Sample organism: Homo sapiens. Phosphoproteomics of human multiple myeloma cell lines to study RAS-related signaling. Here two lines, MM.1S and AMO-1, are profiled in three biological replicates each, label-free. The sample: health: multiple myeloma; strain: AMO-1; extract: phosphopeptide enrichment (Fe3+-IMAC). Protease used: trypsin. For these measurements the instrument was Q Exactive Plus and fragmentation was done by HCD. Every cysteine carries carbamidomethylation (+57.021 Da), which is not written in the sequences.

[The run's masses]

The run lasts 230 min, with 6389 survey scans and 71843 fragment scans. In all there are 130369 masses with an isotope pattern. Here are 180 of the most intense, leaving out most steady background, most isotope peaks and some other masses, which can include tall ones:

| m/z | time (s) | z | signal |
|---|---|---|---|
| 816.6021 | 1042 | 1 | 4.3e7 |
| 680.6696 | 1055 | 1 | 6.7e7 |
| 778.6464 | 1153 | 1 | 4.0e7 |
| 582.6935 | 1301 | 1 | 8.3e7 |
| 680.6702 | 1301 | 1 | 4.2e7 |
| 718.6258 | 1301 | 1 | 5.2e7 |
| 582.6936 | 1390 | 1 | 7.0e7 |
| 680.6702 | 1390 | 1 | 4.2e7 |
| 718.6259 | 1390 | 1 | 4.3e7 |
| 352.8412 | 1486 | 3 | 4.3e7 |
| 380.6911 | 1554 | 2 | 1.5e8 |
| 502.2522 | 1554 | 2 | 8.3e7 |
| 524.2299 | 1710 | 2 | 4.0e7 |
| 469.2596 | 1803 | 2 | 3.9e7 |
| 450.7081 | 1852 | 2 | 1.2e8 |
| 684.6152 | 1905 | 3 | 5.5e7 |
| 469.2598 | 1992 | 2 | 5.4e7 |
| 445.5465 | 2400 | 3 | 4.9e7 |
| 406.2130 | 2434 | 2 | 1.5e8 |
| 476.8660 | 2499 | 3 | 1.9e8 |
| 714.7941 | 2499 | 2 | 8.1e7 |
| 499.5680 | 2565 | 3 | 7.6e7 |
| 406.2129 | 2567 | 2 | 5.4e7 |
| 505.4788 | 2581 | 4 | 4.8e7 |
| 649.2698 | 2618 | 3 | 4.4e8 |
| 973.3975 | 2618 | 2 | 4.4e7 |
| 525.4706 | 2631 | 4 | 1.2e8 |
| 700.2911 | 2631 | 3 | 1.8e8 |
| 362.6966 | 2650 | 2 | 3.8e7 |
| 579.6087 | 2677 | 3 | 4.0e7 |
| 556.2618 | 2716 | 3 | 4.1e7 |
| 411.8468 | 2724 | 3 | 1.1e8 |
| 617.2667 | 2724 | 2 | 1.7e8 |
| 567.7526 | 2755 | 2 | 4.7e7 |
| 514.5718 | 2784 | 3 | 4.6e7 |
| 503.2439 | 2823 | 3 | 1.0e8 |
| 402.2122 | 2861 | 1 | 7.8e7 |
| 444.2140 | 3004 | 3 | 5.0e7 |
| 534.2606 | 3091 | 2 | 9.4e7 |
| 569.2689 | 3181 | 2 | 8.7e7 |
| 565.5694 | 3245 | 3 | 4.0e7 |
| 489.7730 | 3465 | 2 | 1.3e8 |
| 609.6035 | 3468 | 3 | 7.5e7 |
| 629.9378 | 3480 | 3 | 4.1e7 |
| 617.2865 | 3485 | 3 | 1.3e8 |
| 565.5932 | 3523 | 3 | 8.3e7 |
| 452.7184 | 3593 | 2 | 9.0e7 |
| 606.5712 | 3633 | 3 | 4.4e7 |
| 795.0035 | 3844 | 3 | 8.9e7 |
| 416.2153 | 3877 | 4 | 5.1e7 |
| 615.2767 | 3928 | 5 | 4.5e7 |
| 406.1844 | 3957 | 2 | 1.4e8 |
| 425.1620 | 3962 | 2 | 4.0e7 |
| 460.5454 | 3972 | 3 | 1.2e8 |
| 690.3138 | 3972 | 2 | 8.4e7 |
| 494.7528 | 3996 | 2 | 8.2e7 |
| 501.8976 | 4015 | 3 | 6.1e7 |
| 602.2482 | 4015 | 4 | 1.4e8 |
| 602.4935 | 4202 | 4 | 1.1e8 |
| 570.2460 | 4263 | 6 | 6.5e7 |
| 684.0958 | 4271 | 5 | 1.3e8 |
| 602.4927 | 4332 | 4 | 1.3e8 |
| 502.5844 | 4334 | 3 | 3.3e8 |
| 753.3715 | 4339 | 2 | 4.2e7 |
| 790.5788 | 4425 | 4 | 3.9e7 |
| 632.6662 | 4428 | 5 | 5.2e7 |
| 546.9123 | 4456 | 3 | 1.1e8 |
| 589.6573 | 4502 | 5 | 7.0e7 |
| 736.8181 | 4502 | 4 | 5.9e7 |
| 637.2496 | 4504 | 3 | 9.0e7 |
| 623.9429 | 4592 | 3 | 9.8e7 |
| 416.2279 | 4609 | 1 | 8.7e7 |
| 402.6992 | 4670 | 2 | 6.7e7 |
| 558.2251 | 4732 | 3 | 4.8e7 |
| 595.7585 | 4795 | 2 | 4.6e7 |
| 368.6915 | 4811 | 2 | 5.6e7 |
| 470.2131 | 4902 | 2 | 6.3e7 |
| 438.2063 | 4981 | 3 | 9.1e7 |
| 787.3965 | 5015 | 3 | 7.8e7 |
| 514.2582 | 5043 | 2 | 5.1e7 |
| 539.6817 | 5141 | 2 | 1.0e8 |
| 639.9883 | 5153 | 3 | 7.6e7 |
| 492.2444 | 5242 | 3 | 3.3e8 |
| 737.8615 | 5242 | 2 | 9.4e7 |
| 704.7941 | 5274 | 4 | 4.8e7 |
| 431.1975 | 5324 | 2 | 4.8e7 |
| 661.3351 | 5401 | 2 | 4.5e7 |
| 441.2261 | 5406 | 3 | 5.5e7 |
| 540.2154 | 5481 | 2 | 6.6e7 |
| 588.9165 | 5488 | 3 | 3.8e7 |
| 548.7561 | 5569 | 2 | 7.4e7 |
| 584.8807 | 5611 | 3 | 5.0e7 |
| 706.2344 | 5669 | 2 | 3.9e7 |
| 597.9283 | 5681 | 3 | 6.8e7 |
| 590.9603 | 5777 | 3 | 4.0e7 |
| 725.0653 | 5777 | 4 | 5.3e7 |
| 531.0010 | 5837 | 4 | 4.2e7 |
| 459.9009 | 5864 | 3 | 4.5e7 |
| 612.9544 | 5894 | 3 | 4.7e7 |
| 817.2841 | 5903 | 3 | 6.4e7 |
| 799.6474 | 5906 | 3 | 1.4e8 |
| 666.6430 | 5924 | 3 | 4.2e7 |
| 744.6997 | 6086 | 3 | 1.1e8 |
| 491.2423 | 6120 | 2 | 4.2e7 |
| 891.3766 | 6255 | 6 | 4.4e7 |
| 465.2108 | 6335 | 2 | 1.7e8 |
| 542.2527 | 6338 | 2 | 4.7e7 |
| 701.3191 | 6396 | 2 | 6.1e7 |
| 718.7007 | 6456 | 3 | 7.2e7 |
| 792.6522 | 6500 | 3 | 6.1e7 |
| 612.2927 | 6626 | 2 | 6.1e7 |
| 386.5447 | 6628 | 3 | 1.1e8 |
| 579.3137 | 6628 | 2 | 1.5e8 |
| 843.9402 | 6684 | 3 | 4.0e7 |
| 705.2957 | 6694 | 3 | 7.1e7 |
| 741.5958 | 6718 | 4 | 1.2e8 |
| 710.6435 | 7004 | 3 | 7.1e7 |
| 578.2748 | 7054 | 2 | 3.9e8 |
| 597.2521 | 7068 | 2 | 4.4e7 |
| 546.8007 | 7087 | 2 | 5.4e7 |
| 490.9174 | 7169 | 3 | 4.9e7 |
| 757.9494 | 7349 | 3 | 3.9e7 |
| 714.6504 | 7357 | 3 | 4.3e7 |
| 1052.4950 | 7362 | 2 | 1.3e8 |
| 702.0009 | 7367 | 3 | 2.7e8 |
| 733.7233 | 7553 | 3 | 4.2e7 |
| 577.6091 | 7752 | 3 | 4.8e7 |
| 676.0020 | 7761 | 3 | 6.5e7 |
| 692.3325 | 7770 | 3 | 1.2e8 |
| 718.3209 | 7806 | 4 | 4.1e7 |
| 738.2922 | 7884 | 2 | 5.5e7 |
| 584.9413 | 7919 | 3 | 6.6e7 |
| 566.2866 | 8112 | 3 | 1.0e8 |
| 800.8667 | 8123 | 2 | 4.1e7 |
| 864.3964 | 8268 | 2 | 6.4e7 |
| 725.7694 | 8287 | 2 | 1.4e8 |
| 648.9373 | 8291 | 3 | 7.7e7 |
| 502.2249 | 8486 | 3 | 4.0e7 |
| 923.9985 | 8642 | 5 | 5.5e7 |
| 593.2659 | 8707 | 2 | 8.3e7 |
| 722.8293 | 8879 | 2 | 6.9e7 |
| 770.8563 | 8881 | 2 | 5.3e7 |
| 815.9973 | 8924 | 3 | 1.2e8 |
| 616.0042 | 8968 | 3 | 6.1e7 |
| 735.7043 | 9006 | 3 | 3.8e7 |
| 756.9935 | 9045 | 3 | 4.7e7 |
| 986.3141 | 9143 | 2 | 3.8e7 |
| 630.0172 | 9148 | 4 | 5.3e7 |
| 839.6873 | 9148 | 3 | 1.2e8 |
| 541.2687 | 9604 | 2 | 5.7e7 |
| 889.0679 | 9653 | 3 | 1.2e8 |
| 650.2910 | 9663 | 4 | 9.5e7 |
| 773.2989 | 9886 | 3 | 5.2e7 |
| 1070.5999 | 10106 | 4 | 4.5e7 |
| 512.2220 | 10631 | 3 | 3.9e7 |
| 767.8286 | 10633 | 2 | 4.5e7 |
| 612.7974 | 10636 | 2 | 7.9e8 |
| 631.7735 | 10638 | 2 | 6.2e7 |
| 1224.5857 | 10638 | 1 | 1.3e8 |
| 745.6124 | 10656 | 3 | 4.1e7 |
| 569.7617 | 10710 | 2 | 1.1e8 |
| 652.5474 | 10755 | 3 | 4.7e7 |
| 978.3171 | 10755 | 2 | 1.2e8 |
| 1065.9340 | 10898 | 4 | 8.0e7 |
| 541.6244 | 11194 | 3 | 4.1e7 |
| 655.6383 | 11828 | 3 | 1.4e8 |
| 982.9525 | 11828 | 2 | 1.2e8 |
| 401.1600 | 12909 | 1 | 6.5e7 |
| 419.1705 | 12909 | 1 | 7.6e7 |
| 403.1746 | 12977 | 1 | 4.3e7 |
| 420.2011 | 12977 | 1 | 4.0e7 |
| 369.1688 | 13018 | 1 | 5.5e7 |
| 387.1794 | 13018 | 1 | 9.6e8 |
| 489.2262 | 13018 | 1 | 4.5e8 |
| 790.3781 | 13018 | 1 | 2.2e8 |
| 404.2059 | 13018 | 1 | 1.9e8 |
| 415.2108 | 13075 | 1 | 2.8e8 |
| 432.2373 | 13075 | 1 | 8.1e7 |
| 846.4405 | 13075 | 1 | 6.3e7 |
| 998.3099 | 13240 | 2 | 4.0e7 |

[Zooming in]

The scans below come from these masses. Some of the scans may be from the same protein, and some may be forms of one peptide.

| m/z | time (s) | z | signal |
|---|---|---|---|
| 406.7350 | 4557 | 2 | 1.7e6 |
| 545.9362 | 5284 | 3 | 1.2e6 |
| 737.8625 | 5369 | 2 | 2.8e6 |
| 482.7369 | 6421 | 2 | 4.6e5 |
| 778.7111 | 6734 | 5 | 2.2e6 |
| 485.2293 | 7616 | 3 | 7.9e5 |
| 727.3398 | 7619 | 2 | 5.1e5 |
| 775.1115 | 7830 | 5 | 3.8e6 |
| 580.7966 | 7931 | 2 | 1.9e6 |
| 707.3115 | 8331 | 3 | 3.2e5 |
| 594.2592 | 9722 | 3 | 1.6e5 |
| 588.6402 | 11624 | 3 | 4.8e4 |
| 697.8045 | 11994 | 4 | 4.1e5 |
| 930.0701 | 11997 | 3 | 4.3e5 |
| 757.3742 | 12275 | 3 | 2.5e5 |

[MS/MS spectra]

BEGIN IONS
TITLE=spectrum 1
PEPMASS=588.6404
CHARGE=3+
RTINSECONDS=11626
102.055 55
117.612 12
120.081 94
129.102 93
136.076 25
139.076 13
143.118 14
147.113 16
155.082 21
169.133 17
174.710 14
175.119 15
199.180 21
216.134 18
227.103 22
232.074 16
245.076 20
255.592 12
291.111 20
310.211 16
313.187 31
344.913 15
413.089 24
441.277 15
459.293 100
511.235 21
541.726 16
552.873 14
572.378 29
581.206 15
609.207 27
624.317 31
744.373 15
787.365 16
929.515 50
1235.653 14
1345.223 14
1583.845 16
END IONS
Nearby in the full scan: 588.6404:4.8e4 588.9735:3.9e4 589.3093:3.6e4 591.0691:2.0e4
Proposed peptides:
- CAT(ph)PVIIDEILPSKK (prob. 99%)
Protein: Targeting protein for Xklp2 (TPX2, Q9ULW0)
Fragment annotation:
imm(E) 102.06
y1-H2O 129.10
y1 147.11
b2 232.07
internal PVI 310.21
internal PSK 313.19
b3 413.09
y4-H2O 441.28
y4 459.29
b5-H3PO4 511.24
y5 572.38
b5 609.21
b6-H3PO4 624.32
y8 929.52

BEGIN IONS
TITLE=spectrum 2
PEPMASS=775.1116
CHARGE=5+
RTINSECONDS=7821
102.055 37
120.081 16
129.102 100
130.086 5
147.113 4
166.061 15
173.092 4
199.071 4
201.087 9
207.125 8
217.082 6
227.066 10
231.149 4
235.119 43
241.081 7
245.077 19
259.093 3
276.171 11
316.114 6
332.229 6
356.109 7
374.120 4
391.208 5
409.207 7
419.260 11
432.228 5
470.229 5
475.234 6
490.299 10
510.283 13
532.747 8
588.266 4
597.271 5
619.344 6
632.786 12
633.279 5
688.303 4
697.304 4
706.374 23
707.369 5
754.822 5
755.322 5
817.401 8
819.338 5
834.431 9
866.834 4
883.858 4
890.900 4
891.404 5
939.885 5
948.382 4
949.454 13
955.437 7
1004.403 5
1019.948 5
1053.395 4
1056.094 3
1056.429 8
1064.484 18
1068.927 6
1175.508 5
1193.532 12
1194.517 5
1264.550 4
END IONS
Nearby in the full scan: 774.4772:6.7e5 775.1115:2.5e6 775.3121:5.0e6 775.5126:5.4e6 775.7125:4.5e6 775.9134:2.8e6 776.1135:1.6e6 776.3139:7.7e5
Proposed peptides:
- FKPHPSNMMSKLS(ph)S(ph)EDEEEDEAEDDQSEASGKK (prob. 35%)
- FKPHPSNMMS(ph)KLS(ph)SEDEEEDEAEDDQSEASGKK (prob. 25%)
- FKPHPSNMMS(ph)KLSS(ph)EDEEEDEAEDDQSEASGKK (prob. 25%)
These differ only in where the modification sits.
Protein: Neuroguidin (NGDN, Q8NEJ9)
Fragment annotation (best match):
imm(E) 102.06
imm(F) 120.08
y1-H2O 129.10
y1-NH3 130.09
y1 147.11
internal EA-CO 173.09
internal SE-H2O 199.07
internal EA 201.09
internal PH-CO 207.13
internal SE 217.08
internal ED-H2O 227.07
internal PH 235.12
internal EE-H2O 241.08
internal ED 245.08
internal EE 259.09
b2 276.17
internal DEA 316.11
y3 332.23
internal EDE-H2O 356.11
internal EDE 374.12
y8-NH3²⁺ 409.21
y4 419.26
b8²⁺ 470.23
y9²⁺ 475.23
y5 490.30
b4 510.28
y10²⁺ 532.75
y11-H2O²⁺ 588.27
y11²⁺ 597.27
y6 619.34
y12²⁺ 632.79
y13-H2O²⁺ 688.30
y13²⁺ 697.30
y7 706.37
y14²⁺ 754.82
y14²⁺+i 755.32
y8-NH3 817.40
y15²⁺ 819.34
y8 834.43
y16²⁺ 883.86
b16-H3PO4²⁺ 939.89
y17²⁺ 948.38
y9 949.45
b17²⁺ 1053.40
y10 1064.48
b18-H3PO4²⁺ 1068.93
y11-H2O 1175.51
y11 1193.53
y12 1264.55

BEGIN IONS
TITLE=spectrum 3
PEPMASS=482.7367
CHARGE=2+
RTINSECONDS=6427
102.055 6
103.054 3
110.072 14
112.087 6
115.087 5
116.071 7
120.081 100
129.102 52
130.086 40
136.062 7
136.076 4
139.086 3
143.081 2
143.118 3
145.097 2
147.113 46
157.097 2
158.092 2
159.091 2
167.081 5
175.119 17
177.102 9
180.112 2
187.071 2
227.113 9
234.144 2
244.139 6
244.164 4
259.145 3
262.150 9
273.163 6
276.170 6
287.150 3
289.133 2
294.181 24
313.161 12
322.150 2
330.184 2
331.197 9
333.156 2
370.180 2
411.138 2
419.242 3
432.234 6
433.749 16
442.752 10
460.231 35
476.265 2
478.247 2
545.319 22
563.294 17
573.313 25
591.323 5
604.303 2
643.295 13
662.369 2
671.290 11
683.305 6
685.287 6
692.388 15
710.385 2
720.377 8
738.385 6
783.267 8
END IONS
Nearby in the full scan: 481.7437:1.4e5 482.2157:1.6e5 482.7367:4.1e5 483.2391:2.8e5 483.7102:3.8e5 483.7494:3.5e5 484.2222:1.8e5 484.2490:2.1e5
Proposed peptides:
- SRS(ph)FIFK (prob. 95%)
Protein: Dual adapter for phosphotyrosine and 3-phosphotyrosine and 3-phosphoinositide (DAPP1, Q9UN19)
Fragment annotation:
imm(R-NH3) 112.09
imm(F) 120.08
y1-H2O 129.10
y1-NH3 130.09
y1 147.11
b2-NH3 227.11
b2 244.14
y2-H2O 276.17
y2 294.18
b3-H3PO4 313.16
b3 411.14
parent-H3PO4²⁺ 433.75
b4-H3PO4 460.23
b5-H3PO4 573.31
a5 643.30
b5 671.29
b6-H3PO4 720.38

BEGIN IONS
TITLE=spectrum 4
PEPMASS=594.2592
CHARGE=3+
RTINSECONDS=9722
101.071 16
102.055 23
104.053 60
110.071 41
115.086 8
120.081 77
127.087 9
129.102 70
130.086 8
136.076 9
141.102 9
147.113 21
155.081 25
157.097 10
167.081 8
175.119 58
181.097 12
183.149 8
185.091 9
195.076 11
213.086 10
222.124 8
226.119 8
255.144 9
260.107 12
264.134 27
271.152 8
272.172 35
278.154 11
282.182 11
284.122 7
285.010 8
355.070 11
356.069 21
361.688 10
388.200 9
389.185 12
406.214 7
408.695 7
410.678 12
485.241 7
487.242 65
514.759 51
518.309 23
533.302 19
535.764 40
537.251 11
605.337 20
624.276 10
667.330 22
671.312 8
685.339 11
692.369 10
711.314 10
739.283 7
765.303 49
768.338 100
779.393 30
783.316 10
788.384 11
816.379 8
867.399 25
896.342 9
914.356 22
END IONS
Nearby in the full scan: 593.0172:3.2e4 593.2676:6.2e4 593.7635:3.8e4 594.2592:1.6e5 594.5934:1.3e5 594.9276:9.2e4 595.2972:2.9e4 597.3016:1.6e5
Proposed peptides:
- NRS(ph)FPTMVGSSMQMK (prob. 99%)
Protein: Trafficking kinesin-binding protein 1 (TRAK1, Q9UPV9)
Fragment annotation:
imm(Q) 101.07
imm(M) 104.05
imm(F) 120.08
y1-H2O 129.10
y1-NH3 130.09
y1 147.11
internal VG 157.10
internal MQ 260.11
b2 271.15
y2 278.15
y3-H2O 388.20
y3-NH3 389.19
y3 406.21
b7-H3PO4²⁺ 408.70
b4-H3PO4 487.24
y4 537.25
y5 624.28
b6-H3PO4 685.34
y6 711.31
b6-H2O 765.30
y7 768.34
b6 783.32
b7-H3PO4 816.38
y8 867.40
b7-H2O 896.34
b7 914.36

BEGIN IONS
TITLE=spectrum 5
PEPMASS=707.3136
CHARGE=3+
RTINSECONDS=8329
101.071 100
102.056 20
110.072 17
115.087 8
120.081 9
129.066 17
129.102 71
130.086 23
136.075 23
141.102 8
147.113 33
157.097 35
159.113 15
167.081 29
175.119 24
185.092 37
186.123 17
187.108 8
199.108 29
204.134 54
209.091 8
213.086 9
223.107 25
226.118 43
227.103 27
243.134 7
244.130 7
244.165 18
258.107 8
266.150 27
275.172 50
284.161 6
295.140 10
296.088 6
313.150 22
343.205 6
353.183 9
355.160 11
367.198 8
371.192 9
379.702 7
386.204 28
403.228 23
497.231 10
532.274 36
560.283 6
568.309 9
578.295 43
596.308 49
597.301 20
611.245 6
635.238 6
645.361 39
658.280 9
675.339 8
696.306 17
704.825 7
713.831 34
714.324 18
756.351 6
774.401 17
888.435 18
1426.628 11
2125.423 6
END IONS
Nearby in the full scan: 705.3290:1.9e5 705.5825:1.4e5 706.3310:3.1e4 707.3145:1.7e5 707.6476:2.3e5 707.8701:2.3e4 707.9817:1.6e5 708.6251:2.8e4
Proposed peptides:
- SPQPSVPEQS(ph)DNELEQAGK (prob. 99%)
Protein: N-acetyltransferase ESCO1 (ESCO1, Q5FWF5)
Fragment annotation:
imm(Q) 101.07
imm(E) 102.06
internal AG 129.07
y1-H2O 129.10
y1-NH3 130.09
y1 147.11
a2 157.10
b2-H2O 167.08
b2 185.09
y2-H2O 186.12
y2-NH3 187.11
internal PE-CO 199.11
y2 204.13
internal PE-H2O 209.09
internal PQ 226.12
internal PE 227.10
internal EL 243.13
internal EQ 258.11
internal PSV-H2O 266.15
y3 275.17
internal PSV 284.16
b3-H2O 295.14
b3 313.15
internal LEQ-H2O 353.18
internal PEQ 355.16
internal LEQ 371.19
y4-NH3 386.20
y4 403.23
b5 497.23
y5 532.27
a6 568.31
b6-H2O 578.30
b6 596.31
y6 645.36
b7-H2O 675.34
y13-H3PO4²⁺ 713.83
y7 774.40
y8 888.44
y13-H3PO4 1426.63

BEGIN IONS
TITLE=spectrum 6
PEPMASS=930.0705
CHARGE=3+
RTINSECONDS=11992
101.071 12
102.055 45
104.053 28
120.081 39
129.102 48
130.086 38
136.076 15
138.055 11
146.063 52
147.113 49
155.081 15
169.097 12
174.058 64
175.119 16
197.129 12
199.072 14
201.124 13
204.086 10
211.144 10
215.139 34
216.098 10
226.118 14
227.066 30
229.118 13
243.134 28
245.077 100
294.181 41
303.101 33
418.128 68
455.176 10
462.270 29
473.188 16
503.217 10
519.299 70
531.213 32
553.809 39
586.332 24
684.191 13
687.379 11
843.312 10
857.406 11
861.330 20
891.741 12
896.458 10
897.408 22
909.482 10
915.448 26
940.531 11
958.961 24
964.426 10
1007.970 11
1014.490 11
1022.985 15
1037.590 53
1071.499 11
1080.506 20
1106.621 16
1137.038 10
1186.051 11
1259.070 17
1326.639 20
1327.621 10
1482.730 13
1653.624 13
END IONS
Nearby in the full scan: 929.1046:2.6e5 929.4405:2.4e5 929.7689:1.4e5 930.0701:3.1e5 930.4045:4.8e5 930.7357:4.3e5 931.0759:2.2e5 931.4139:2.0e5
Proposed peptides:
- MEDLDQS(ph)PLVSSSDS(ph)PPRPQPAFK (prob. 85%)
- other (prob. 15%)
Protein: Reticulon-4 (RTN4, Q9NQC3)
Fragment annotation:
imm(Q) 101.07
imm(E) 102.06
imm(M) 104.05
imm(F) 120.08
y1-H2O 129.10
y1-NH3 130.09
y1 147.11
y2 294.18
y4 462.27
internal EDLD 473.19
y9²⁺ 519.30
y10-H3PO4²⁺ 553.81
y6 687.38
parent-H3PO4³⁺ 897.41
y8 940.53
y9 1037.59
y14-H3PO4 1482.73
b15-H3PO4 1653.62

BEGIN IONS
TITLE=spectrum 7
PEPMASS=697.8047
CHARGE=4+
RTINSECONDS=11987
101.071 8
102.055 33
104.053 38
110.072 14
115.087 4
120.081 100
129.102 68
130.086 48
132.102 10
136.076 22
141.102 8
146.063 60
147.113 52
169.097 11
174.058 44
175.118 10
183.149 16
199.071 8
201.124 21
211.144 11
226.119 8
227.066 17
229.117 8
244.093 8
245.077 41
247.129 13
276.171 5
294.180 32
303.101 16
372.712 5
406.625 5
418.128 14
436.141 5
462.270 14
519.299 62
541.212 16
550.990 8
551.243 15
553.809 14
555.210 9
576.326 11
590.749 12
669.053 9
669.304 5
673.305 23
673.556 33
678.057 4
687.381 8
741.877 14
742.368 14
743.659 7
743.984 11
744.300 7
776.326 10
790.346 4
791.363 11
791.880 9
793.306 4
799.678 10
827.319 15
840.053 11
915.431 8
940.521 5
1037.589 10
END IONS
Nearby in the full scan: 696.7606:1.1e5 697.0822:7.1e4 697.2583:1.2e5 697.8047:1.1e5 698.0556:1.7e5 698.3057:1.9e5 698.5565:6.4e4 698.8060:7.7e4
Same neutral mass as scan 6, at another charge and at about the same time. Recurring here: that scan's y1, y2, y4, y6, y9 and y9²⁺.
Proposed peptides:
- MEDLDQS(ph)PLVSSSDS(ph)PPRPQPAFK (prob. 70%)
- MEDLDQS(ph)PLVS(ph)SSDSPPRPQPAFK (prob. 5%)
- other (prob. 25%)
These differ only in where the modification sits.
Protein: Reticulon-4 (RTN4, Q9NQC3), if the peptide is right
Fragment annotation (best match):
imm(Q) 101.07
imm(E) 102.06
imm(M) 104.05
imm(F) 120.08
y1-H2O 129.10
y1-NH3 130.09
y1 147.11
y2-H2O 276.17
y2 294.18
y4 462.27
y9²⁺ 519.30
y10-H3PO4²⁺ 553.81
internal PPRPQ 576.33
parent-H3PO4⁴⁺ 673.31
parent-H3PO4⁴⁺+i 673.56
y6 687.38
y14-H3PO4²⁺ 741.88
y9 1037.59

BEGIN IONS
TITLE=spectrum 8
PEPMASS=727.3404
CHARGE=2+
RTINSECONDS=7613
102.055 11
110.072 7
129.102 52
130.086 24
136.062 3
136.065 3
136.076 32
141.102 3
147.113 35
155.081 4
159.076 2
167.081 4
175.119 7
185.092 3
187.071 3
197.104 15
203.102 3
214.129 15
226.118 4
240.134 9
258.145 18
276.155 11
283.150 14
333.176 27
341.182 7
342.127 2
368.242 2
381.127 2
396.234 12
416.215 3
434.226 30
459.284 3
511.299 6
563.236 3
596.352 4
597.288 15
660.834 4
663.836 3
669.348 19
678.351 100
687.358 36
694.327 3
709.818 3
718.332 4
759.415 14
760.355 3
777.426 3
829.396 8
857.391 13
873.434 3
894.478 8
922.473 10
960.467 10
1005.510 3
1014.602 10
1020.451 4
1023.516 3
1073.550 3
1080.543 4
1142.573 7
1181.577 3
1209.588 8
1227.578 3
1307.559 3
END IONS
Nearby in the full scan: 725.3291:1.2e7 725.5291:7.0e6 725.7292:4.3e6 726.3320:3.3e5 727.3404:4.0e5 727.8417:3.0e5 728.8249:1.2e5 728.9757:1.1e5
Proposed peptides:
- GRS(ph)ISLYYTGEK (prob. 99%)
Protein: Nucleolin (NCL, P19338)
Fragment annotation:
imm(E) 102.06
y1-H2O 129.10
y1-NH3 130.09
imm(Y) 136.08
y1 147.11
internal TG 159.08
internal GE 187.07
b2-NH3 197.10
b2 214.13
y2-H2O 258.15
y2 276.16
b3-H3PO4 283.15
y3 333.18
b3 381.13
b4-H3PO4 396.23
y4-H2O 416.22
y4 434.23
b5-H2O 563.24
b6-H3PO4 596.35
y5 597.29
parent-H3PO4²⁺ 678.35
b6 694.33
parent-H2O²⁺ 718.33
b7-H3PO4 759.42
y6 760.36
a7 829.40
b7 857.39
y7 873.43
b8-H3PO4 922.47
y8 960.47
b8 1020.45
b9-H3PO4 1023.52
y9 1073.55
b10-H3PO4 1080.54
y10-H3PO4 1142.57
b11-H3PO4 1209.59
b11 1307.56

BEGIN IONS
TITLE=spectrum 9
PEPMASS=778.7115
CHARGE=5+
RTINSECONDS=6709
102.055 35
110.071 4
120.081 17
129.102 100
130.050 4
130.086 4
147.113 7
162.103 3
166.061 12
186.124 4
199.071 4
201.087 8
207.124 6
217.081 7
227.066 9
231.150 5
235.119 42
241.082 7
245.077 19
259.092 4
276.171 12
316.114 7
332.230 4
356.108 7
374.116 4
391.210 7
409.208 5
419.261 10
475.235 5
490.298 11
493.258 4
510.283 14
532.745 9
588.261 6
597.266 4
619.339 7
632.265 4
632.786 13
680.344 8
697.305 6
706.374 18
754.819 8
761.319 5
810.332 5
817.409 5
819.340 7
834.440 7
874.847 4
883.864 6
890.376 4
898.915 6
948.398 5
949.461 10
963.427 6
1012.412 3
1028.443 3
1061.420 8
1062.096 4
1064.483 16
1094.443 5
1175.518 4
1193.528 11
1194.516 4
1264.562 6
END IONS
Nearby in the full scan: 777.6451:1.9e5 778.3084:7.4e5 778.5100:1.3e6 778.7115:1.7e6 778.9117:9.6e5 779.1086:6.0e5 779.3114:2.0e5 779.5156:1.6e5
Proposed peptides:
- FKPHPSNMM(ox)S(ph)KLS(ph)SEDEEEDEAEDDQSEASGKK at M+2 (prob. 15%)
- FKPHPS(ph)NMM(ox)SKLS(ph)SEDEEEDEAEDDQSEASGKK at M+2 (prob. 15%)
- FKPHPS(ph)NMM(ox)S(ph)KLSSEDEEEDEAEDDQSEASGKK at M+2 (prob. 15%)
- FKPHPSNMM(ox)S(ph)KLSS(ph)EDEEEDEAEDDQSEASGKK at M+2 (prob. 15%)
- other (prob. 40%)
These differ only in where the modification sits.
Protein: Neuroguidin (NGDN, Q8NEJ9), if the peptide is right
Fragment annotation (best match):
imm(E) 102.06
imm(H) 110.07
imm(F) 120.08
y1-H2O 129.10
y1-NH3 130.09
y1 147.11
internal GK 186.12
internal SE-H2O 199.07
internal EA 201.09
internal PH-CO 207.12
internal SE 217.08
internal ED-H2O 227.07
internal PH 235.12
internal EE-H2O 241.08
internal ED 245.08
internal EE 259.09
b2 276.17
internal DEA 316.11
y3 332.23
internal EDE-H2O 356.11
internal EDE 374.12
y8-NH3²⁺ 409.21
y4 419.26
y9²⁺ 475.24
y5 490.30
b4-NH3 493.26
b4 510.28
y10²⁺ 532.75
y11-H2O²⁺ 588.26
y11²⁺ 597.27
y6 619.34
y12²⁺ 632.79
y13²⁺ 697.31
y7 706.37
y14²⁺ 754.82
y15-H2O²⁺ 810.33
y8-NH3 817.41
y15²⁺ 819.34
y8 834.44
b14²⁺ 874.85
y16²⁺ 883.86
b15-H3PO4²⁺ 890.38
y17²⁺ 948.40
y9 949.46
b17-H3PO4²⁺ 1012.41
b17²⁺ 1061.42
y10 1064.48
y11-H2O 1175.52
y11 1193.53
y12 1264.56

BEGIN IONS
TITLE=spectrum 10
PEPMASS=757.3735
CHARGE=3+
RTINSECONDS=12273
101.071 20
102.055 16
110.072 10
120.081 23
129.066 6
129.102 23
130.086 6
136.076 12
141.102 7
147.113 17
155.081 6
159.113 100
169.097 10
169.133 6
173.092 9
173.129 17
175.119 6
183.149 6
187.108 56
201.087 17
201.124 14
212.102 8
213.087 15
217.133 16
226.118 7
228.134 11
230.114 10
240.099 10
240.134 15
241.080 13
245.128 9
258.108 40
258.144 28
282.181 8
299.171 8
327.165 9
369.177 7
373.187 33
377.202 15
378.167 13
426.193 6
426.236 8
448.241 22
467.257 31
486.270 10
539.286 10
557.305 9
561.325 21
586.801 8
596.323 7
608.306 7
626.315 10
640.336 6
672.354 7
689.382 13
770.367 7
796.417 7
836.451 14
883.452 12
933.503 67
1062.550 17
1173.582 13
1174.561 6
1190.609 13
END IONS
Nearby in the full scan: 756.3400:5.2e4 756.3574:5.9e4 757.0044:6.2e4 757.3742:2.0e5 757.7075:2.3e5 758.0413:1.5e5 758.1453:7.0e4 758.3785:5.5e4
Proposed peptides:
- SVAEGLSGS(ph)LVQEPFQLATEK (prob. 40%)
- SVAEGLS(ph)GSLVQEPFQLATEK (prob. 30%)
- S(ph)VAEGLSGSLVQEPFQLATEK (prob. 25%)
These differ only in where the modification sits.
Protein: Targeting protein for Xklp2 (TPX2, Q9ULW0)
Fragment annotation (best match):
imm(Q) 101.07
imm(E) 102.06
imm(F) 120.08
y1-H2O 129.10
y1-NH3 130.09
y1 147.11
internal AT-H2O 155.08
a2 159.11
b2-H2O 169.10
internal AT 173.09
internal LS-CO 173.13
b2 187.11
internal AE 201.09
internal LS 201.12
internal PF-CO 217.13
internal VQ 228.13
internal QE-CO 230.11
internal QE-H2O 240.10
b3-H2O 240.13
internal PF 245.13
internal QE 258.11
b3 258.14
b4-H2O 369.18
internal PFQ 373.19
y3 377.20
b5-H2O 426.19
y4 448.24
y8²⁺ 467.26
internal PFQL 486.27
b6-H2O 539.29
internal PFQLA 557.31
y5 561.33
y10-H2O²⁺ 586.80
b7-H2O 626.32
y6-NH3 672.35
y6 689.38
b9-H3PO4 770.37
y7 836.45
b10-H3PO4 883.45
y8 933.50
y9 1062.55
y10-NH3 1173.58
y10 1190.61

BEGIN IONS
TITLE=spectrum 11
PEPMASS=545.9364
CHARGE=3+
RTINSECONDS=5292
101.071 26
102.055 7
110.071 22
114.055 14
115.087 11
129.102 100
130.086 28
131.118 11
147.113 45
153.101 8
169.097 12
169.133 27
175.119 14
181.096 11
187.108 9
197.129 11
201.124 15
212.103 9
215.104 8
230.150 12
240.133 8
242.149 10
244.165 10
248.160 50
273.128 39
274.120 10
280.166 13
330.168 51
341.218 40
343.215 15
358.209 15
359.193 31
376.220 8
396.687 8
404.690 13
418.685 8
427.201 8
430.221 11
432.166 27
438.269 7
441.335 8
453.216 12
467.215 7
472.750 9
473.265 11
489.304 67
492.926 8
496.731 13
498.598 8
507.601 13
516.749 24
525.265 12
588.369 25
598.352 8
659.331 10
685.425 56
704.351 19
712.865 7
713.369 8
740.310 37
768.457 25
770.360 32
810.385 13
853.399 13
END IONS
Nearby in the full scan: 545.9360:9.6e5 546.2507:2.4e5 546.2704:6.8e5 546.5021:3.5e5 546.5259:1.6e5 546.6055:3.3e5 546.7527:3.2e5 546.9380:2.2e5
Proposed peptides:
- ICRDPQT(ph)PVLQTK (prob. 99%)
Protein: Targeting protein for Xklp2 (TPX2, Q9ULW0)
Fragment annotation:
imm(Q) 101.07
y1-H2O 129.10
y1-NH3 130.09
y1 147.11
internal PV-CO 169.13
internal PV 197.13
y2-H2O 230.15
internal LQ 242.15
y2 248.16
b4²⁺ 273.13
b2 274.12
internal VLQ 341.22
y6²⁺ 343.22
y3-H2O 358.21
y3-NH3 359.19
y3 376.22
b7-H3PO4²⁺ 427.20
b3 430.22
internal CRD 432.17
internal PVLQ 438.27
y4 489.30
b9-H3PO4²⁺ 525.27
y5 588.37
y6 685.43
y12-H3PO4²⁺ 712.87
y12-H3PO4²⁺+i 713.37
y7-H3PO4 768.46
b6 770.36
b7-H3PO4 853.40

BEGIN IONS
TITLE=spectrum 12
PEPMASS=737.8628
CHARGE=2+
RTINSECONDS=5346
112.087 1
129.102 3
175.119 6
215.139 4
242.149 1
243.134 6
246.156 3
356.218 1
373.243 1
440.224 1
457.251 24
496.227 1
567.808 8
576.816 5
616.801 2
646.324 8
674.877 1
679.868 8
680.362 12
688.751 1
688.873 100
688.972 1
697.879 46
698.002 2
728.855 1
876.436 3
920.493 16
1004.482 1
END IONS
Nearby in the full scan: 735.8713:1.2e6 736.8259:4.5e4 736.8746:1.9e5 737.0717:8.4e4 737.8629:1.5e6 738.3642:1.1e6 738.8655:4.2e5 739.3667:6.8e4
Proposed peptides:
- LELQGPRGS(ph)PNAR (prob. 99%)
Protein: Nucleolin (NCL, P19338)
Fragment annotation:
imm(R-NH3) 112.09
y1 175.12
a2 215.14
internal LQ 242.15
b2 243.13
y2 246.16
b3 356.22
y4-NH3 440.22
y4 457.25
y9²⁺ 496.23
y11-H3PO4²⁺ 567.81
y11²⁺ 616.80
parent-H3PO4²⁺ 688.87
parent-H2O²⁺ 728.86
b9-H3PO4 920.49

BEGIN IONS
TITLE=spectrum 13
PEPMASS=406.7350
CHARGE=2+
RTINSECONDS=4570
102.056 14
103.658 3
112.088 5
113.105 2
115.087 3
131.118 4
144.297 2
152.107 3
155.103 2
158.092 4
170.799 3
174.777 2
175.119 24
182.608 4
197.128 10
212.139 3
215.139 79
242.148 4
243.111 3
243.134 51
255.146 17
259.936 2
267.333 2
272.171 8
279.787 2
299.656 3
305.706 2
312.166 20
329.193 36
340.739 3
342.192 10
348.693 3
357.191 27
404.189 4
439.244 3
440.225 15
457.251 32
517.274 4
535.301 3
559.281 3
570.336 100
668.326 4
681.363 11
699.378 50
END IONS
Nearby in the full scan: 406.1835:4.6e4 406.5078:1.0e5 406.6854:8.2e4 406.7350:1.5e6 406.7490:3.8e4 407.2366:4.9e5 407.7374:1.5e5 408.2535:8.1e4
Proposed peptides:
- LELQGPR (prob. 95%)
Protein: Nucleolin (NCL, P19338) (or a close relative)
Fragment annotation:
imm(E) 102.06
imm(R-NH3) 112.09
y1-NH3 158.09
y1 175.12
a2 215.14
internal LQ 242.15
b2 243.13
y2-NH3 255.15
y2 272.17
y3-NH3 312.17
y3 329.19
y4-H2O 439.24
y4-NH3 440.23
y4 457.25
y5 570.34
y6-H2O 681.36
y6 699.38

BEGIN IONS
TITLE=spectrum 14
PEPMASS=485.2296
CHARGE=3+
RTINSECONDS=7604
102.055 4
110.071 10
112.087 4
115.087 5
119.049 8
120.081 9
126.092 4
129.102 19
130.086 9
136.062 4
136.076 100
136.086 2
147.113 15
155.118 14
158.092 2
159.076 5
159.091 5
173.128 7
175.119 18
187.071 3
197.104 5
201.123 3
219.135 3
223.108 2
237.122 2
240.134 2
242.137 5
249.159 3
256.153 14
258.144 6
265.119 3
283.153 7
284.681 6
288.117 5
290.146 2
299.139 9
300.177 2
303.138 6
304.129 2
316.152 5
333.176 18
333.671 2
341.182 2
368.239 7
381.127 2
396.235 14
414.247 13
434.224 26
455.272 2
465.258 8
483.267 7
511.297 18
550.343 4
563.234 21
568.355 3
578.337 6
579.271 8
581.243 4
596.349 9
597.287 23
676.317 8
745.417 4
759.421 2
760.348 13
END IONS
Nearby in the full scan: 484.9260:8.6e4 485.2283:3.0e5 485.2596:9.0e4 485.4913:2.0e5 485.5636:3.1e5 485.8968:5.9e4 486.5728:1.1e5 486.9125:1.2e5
The same neutral mass as scan 8, at another charge and at about the same time. Shared peaks include that scan's b3, y1, y3, y4, y5 and y6.
Proposed peptides:
- GRS(ph)ISLYYTGEK (prob. 98%)
Protein: Nucleolin (NCL, P19338)
Fragment annotation:
imm(E) 102.06
imm(R-NH3) 112.09
y1-H2O 129.10
y1-NH3 130.09
imm(Y) 136.08
y1 147.11
internal TG 159.08
internal IS-CO 173.13
internal GE 187.07
b2-NH3 197.10
internal IS 201.12
internal YT-CO 237.12
b5-H3PO4²⁺ 242.14
y2-H2O 258.14
internal YT 265.12
b3-H3PO4 283.15
internal TGE 288.12
y3-NH3 316.15
y3 333.18
b3 381.13
b4-H3PO4 396.24
y4 434.22
b5-H3PO4 483.27
b5-H2O 563.23
y5-H2O 579.27
b5 581.24
b6-H3PO4 596.35
y5 597.29
b6-H2O 676.32
b7-H3PO4 759.42
y6 760.35

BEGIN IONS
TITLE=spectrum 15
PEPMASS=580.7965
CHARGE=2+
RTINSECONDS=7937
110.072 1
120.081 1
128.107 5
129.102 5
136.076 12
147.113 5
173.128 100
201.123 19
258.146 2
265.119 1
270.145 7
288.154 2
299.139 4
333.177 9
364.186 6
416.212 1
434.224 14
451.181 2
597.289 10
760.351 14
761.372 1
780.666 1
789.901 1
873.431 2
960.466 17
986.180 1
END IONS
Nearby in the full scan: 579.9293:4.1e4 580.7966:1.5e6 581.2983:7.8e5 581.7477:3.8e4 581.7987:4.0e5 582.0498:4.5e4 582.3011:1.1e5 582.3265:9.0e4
Compared with scan 8, the neutral mass is about 293.09 Da lighter. Recurring here: that scan's y1, y3, y4, y5, y6, y7 and y8.
Proposed peptides:
- SISLYYTGEK (prob. 99%)
Protein: Nucleolin (NCL, P19338)
Fragment annotation:
y1-H2O 129.10
imm(Y) 136.08
y1 147.11
a2 173.13
b2 201.12
y2-H2O 258.15
internal YT 265.12
b3-H2O 270.15
b3 288.15
y3 333.18
internal SLY 364.19
y4-H2O 416.21
y4 434.22
internal YTGE 451.18
y5 597.29
y6 760.35
y7 873.43
y8 960.47

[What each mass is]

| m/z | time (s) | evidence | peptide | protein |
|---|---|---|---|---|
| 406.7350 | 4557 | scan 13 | LELQGPR | NCL (or a close relative) |
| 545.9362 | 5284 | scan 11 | ICRDPQT(ph)PVLQTK | TPX2 |
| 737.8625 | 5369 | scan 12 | LELQGPRGS(ph)PNAR | NCL |
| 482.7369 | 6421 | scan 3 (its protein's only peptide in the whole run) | SRS(ph)FIFK | DAPP1 (rests on one peptide) |
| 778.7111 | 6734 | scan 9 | FKPHPSNMM(ox)S(ph)KLS(ph)SEDEEEDEAEDDQSEASGKK at M+2 (only a guess) | NGDN, if the peptide is right |
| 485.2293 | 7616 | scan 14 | GRS(ph)ISLYYTGEK | NCL |
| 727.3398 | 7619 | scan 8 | GRS(ph)ISLYYTGEK | NCL |
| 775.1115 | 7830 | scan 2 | FKPHPSNMMSKLS(ph)S(ph)EDEEEDEAEDDQSEASGKK (site uncertain) | NGDN |
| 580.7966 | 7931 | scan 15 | SISLYYTGEK | NCL |
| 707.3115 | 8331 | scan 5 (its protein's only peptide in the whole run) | SPQPSVPEQS(ph)DNELEQAGK | ESCO1 (rests on one peptide) |
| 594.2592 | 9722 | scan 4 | NRS(ph)FPTMVGSSMQMK | TRAK1 |
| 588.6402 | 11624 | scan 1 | CAT(ph)PVIIDEILPSKK | TPX2 |
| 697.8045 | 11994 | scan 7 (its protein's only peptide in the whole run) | MEDLDQS(ph)PLVSSSDS(ph)PPRPQPAFK (uncertain) | RTN4, if the peptide is right (rests on one peptide) |
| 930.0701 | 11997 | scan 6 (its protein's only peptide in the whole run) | MEDLDQS(ph)PLVSSSDS(ph)PPRPQPAFK | RTN4 (rests on one peptide) |
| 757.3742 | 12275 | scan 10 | SVAEGLSGS(ph)LVQEPFQLATEK (site uncertain) | TPX2 |

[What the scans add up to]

- Scans 1, 10 and 11: 3 peptides of Targeting protein for Xklp2 (TPX2, Q9ULW0). These scans cover residues 145-159, 363-375 and 646-666 of its 747 residues.
- Scans 8, 12, 13, 14 and 15: 4 peptides of Nucleolin (NCL, P19338). These scans cover residues 456-467 and 555-567 of its 710 residues. 1 of the peptides could also come from a close relative.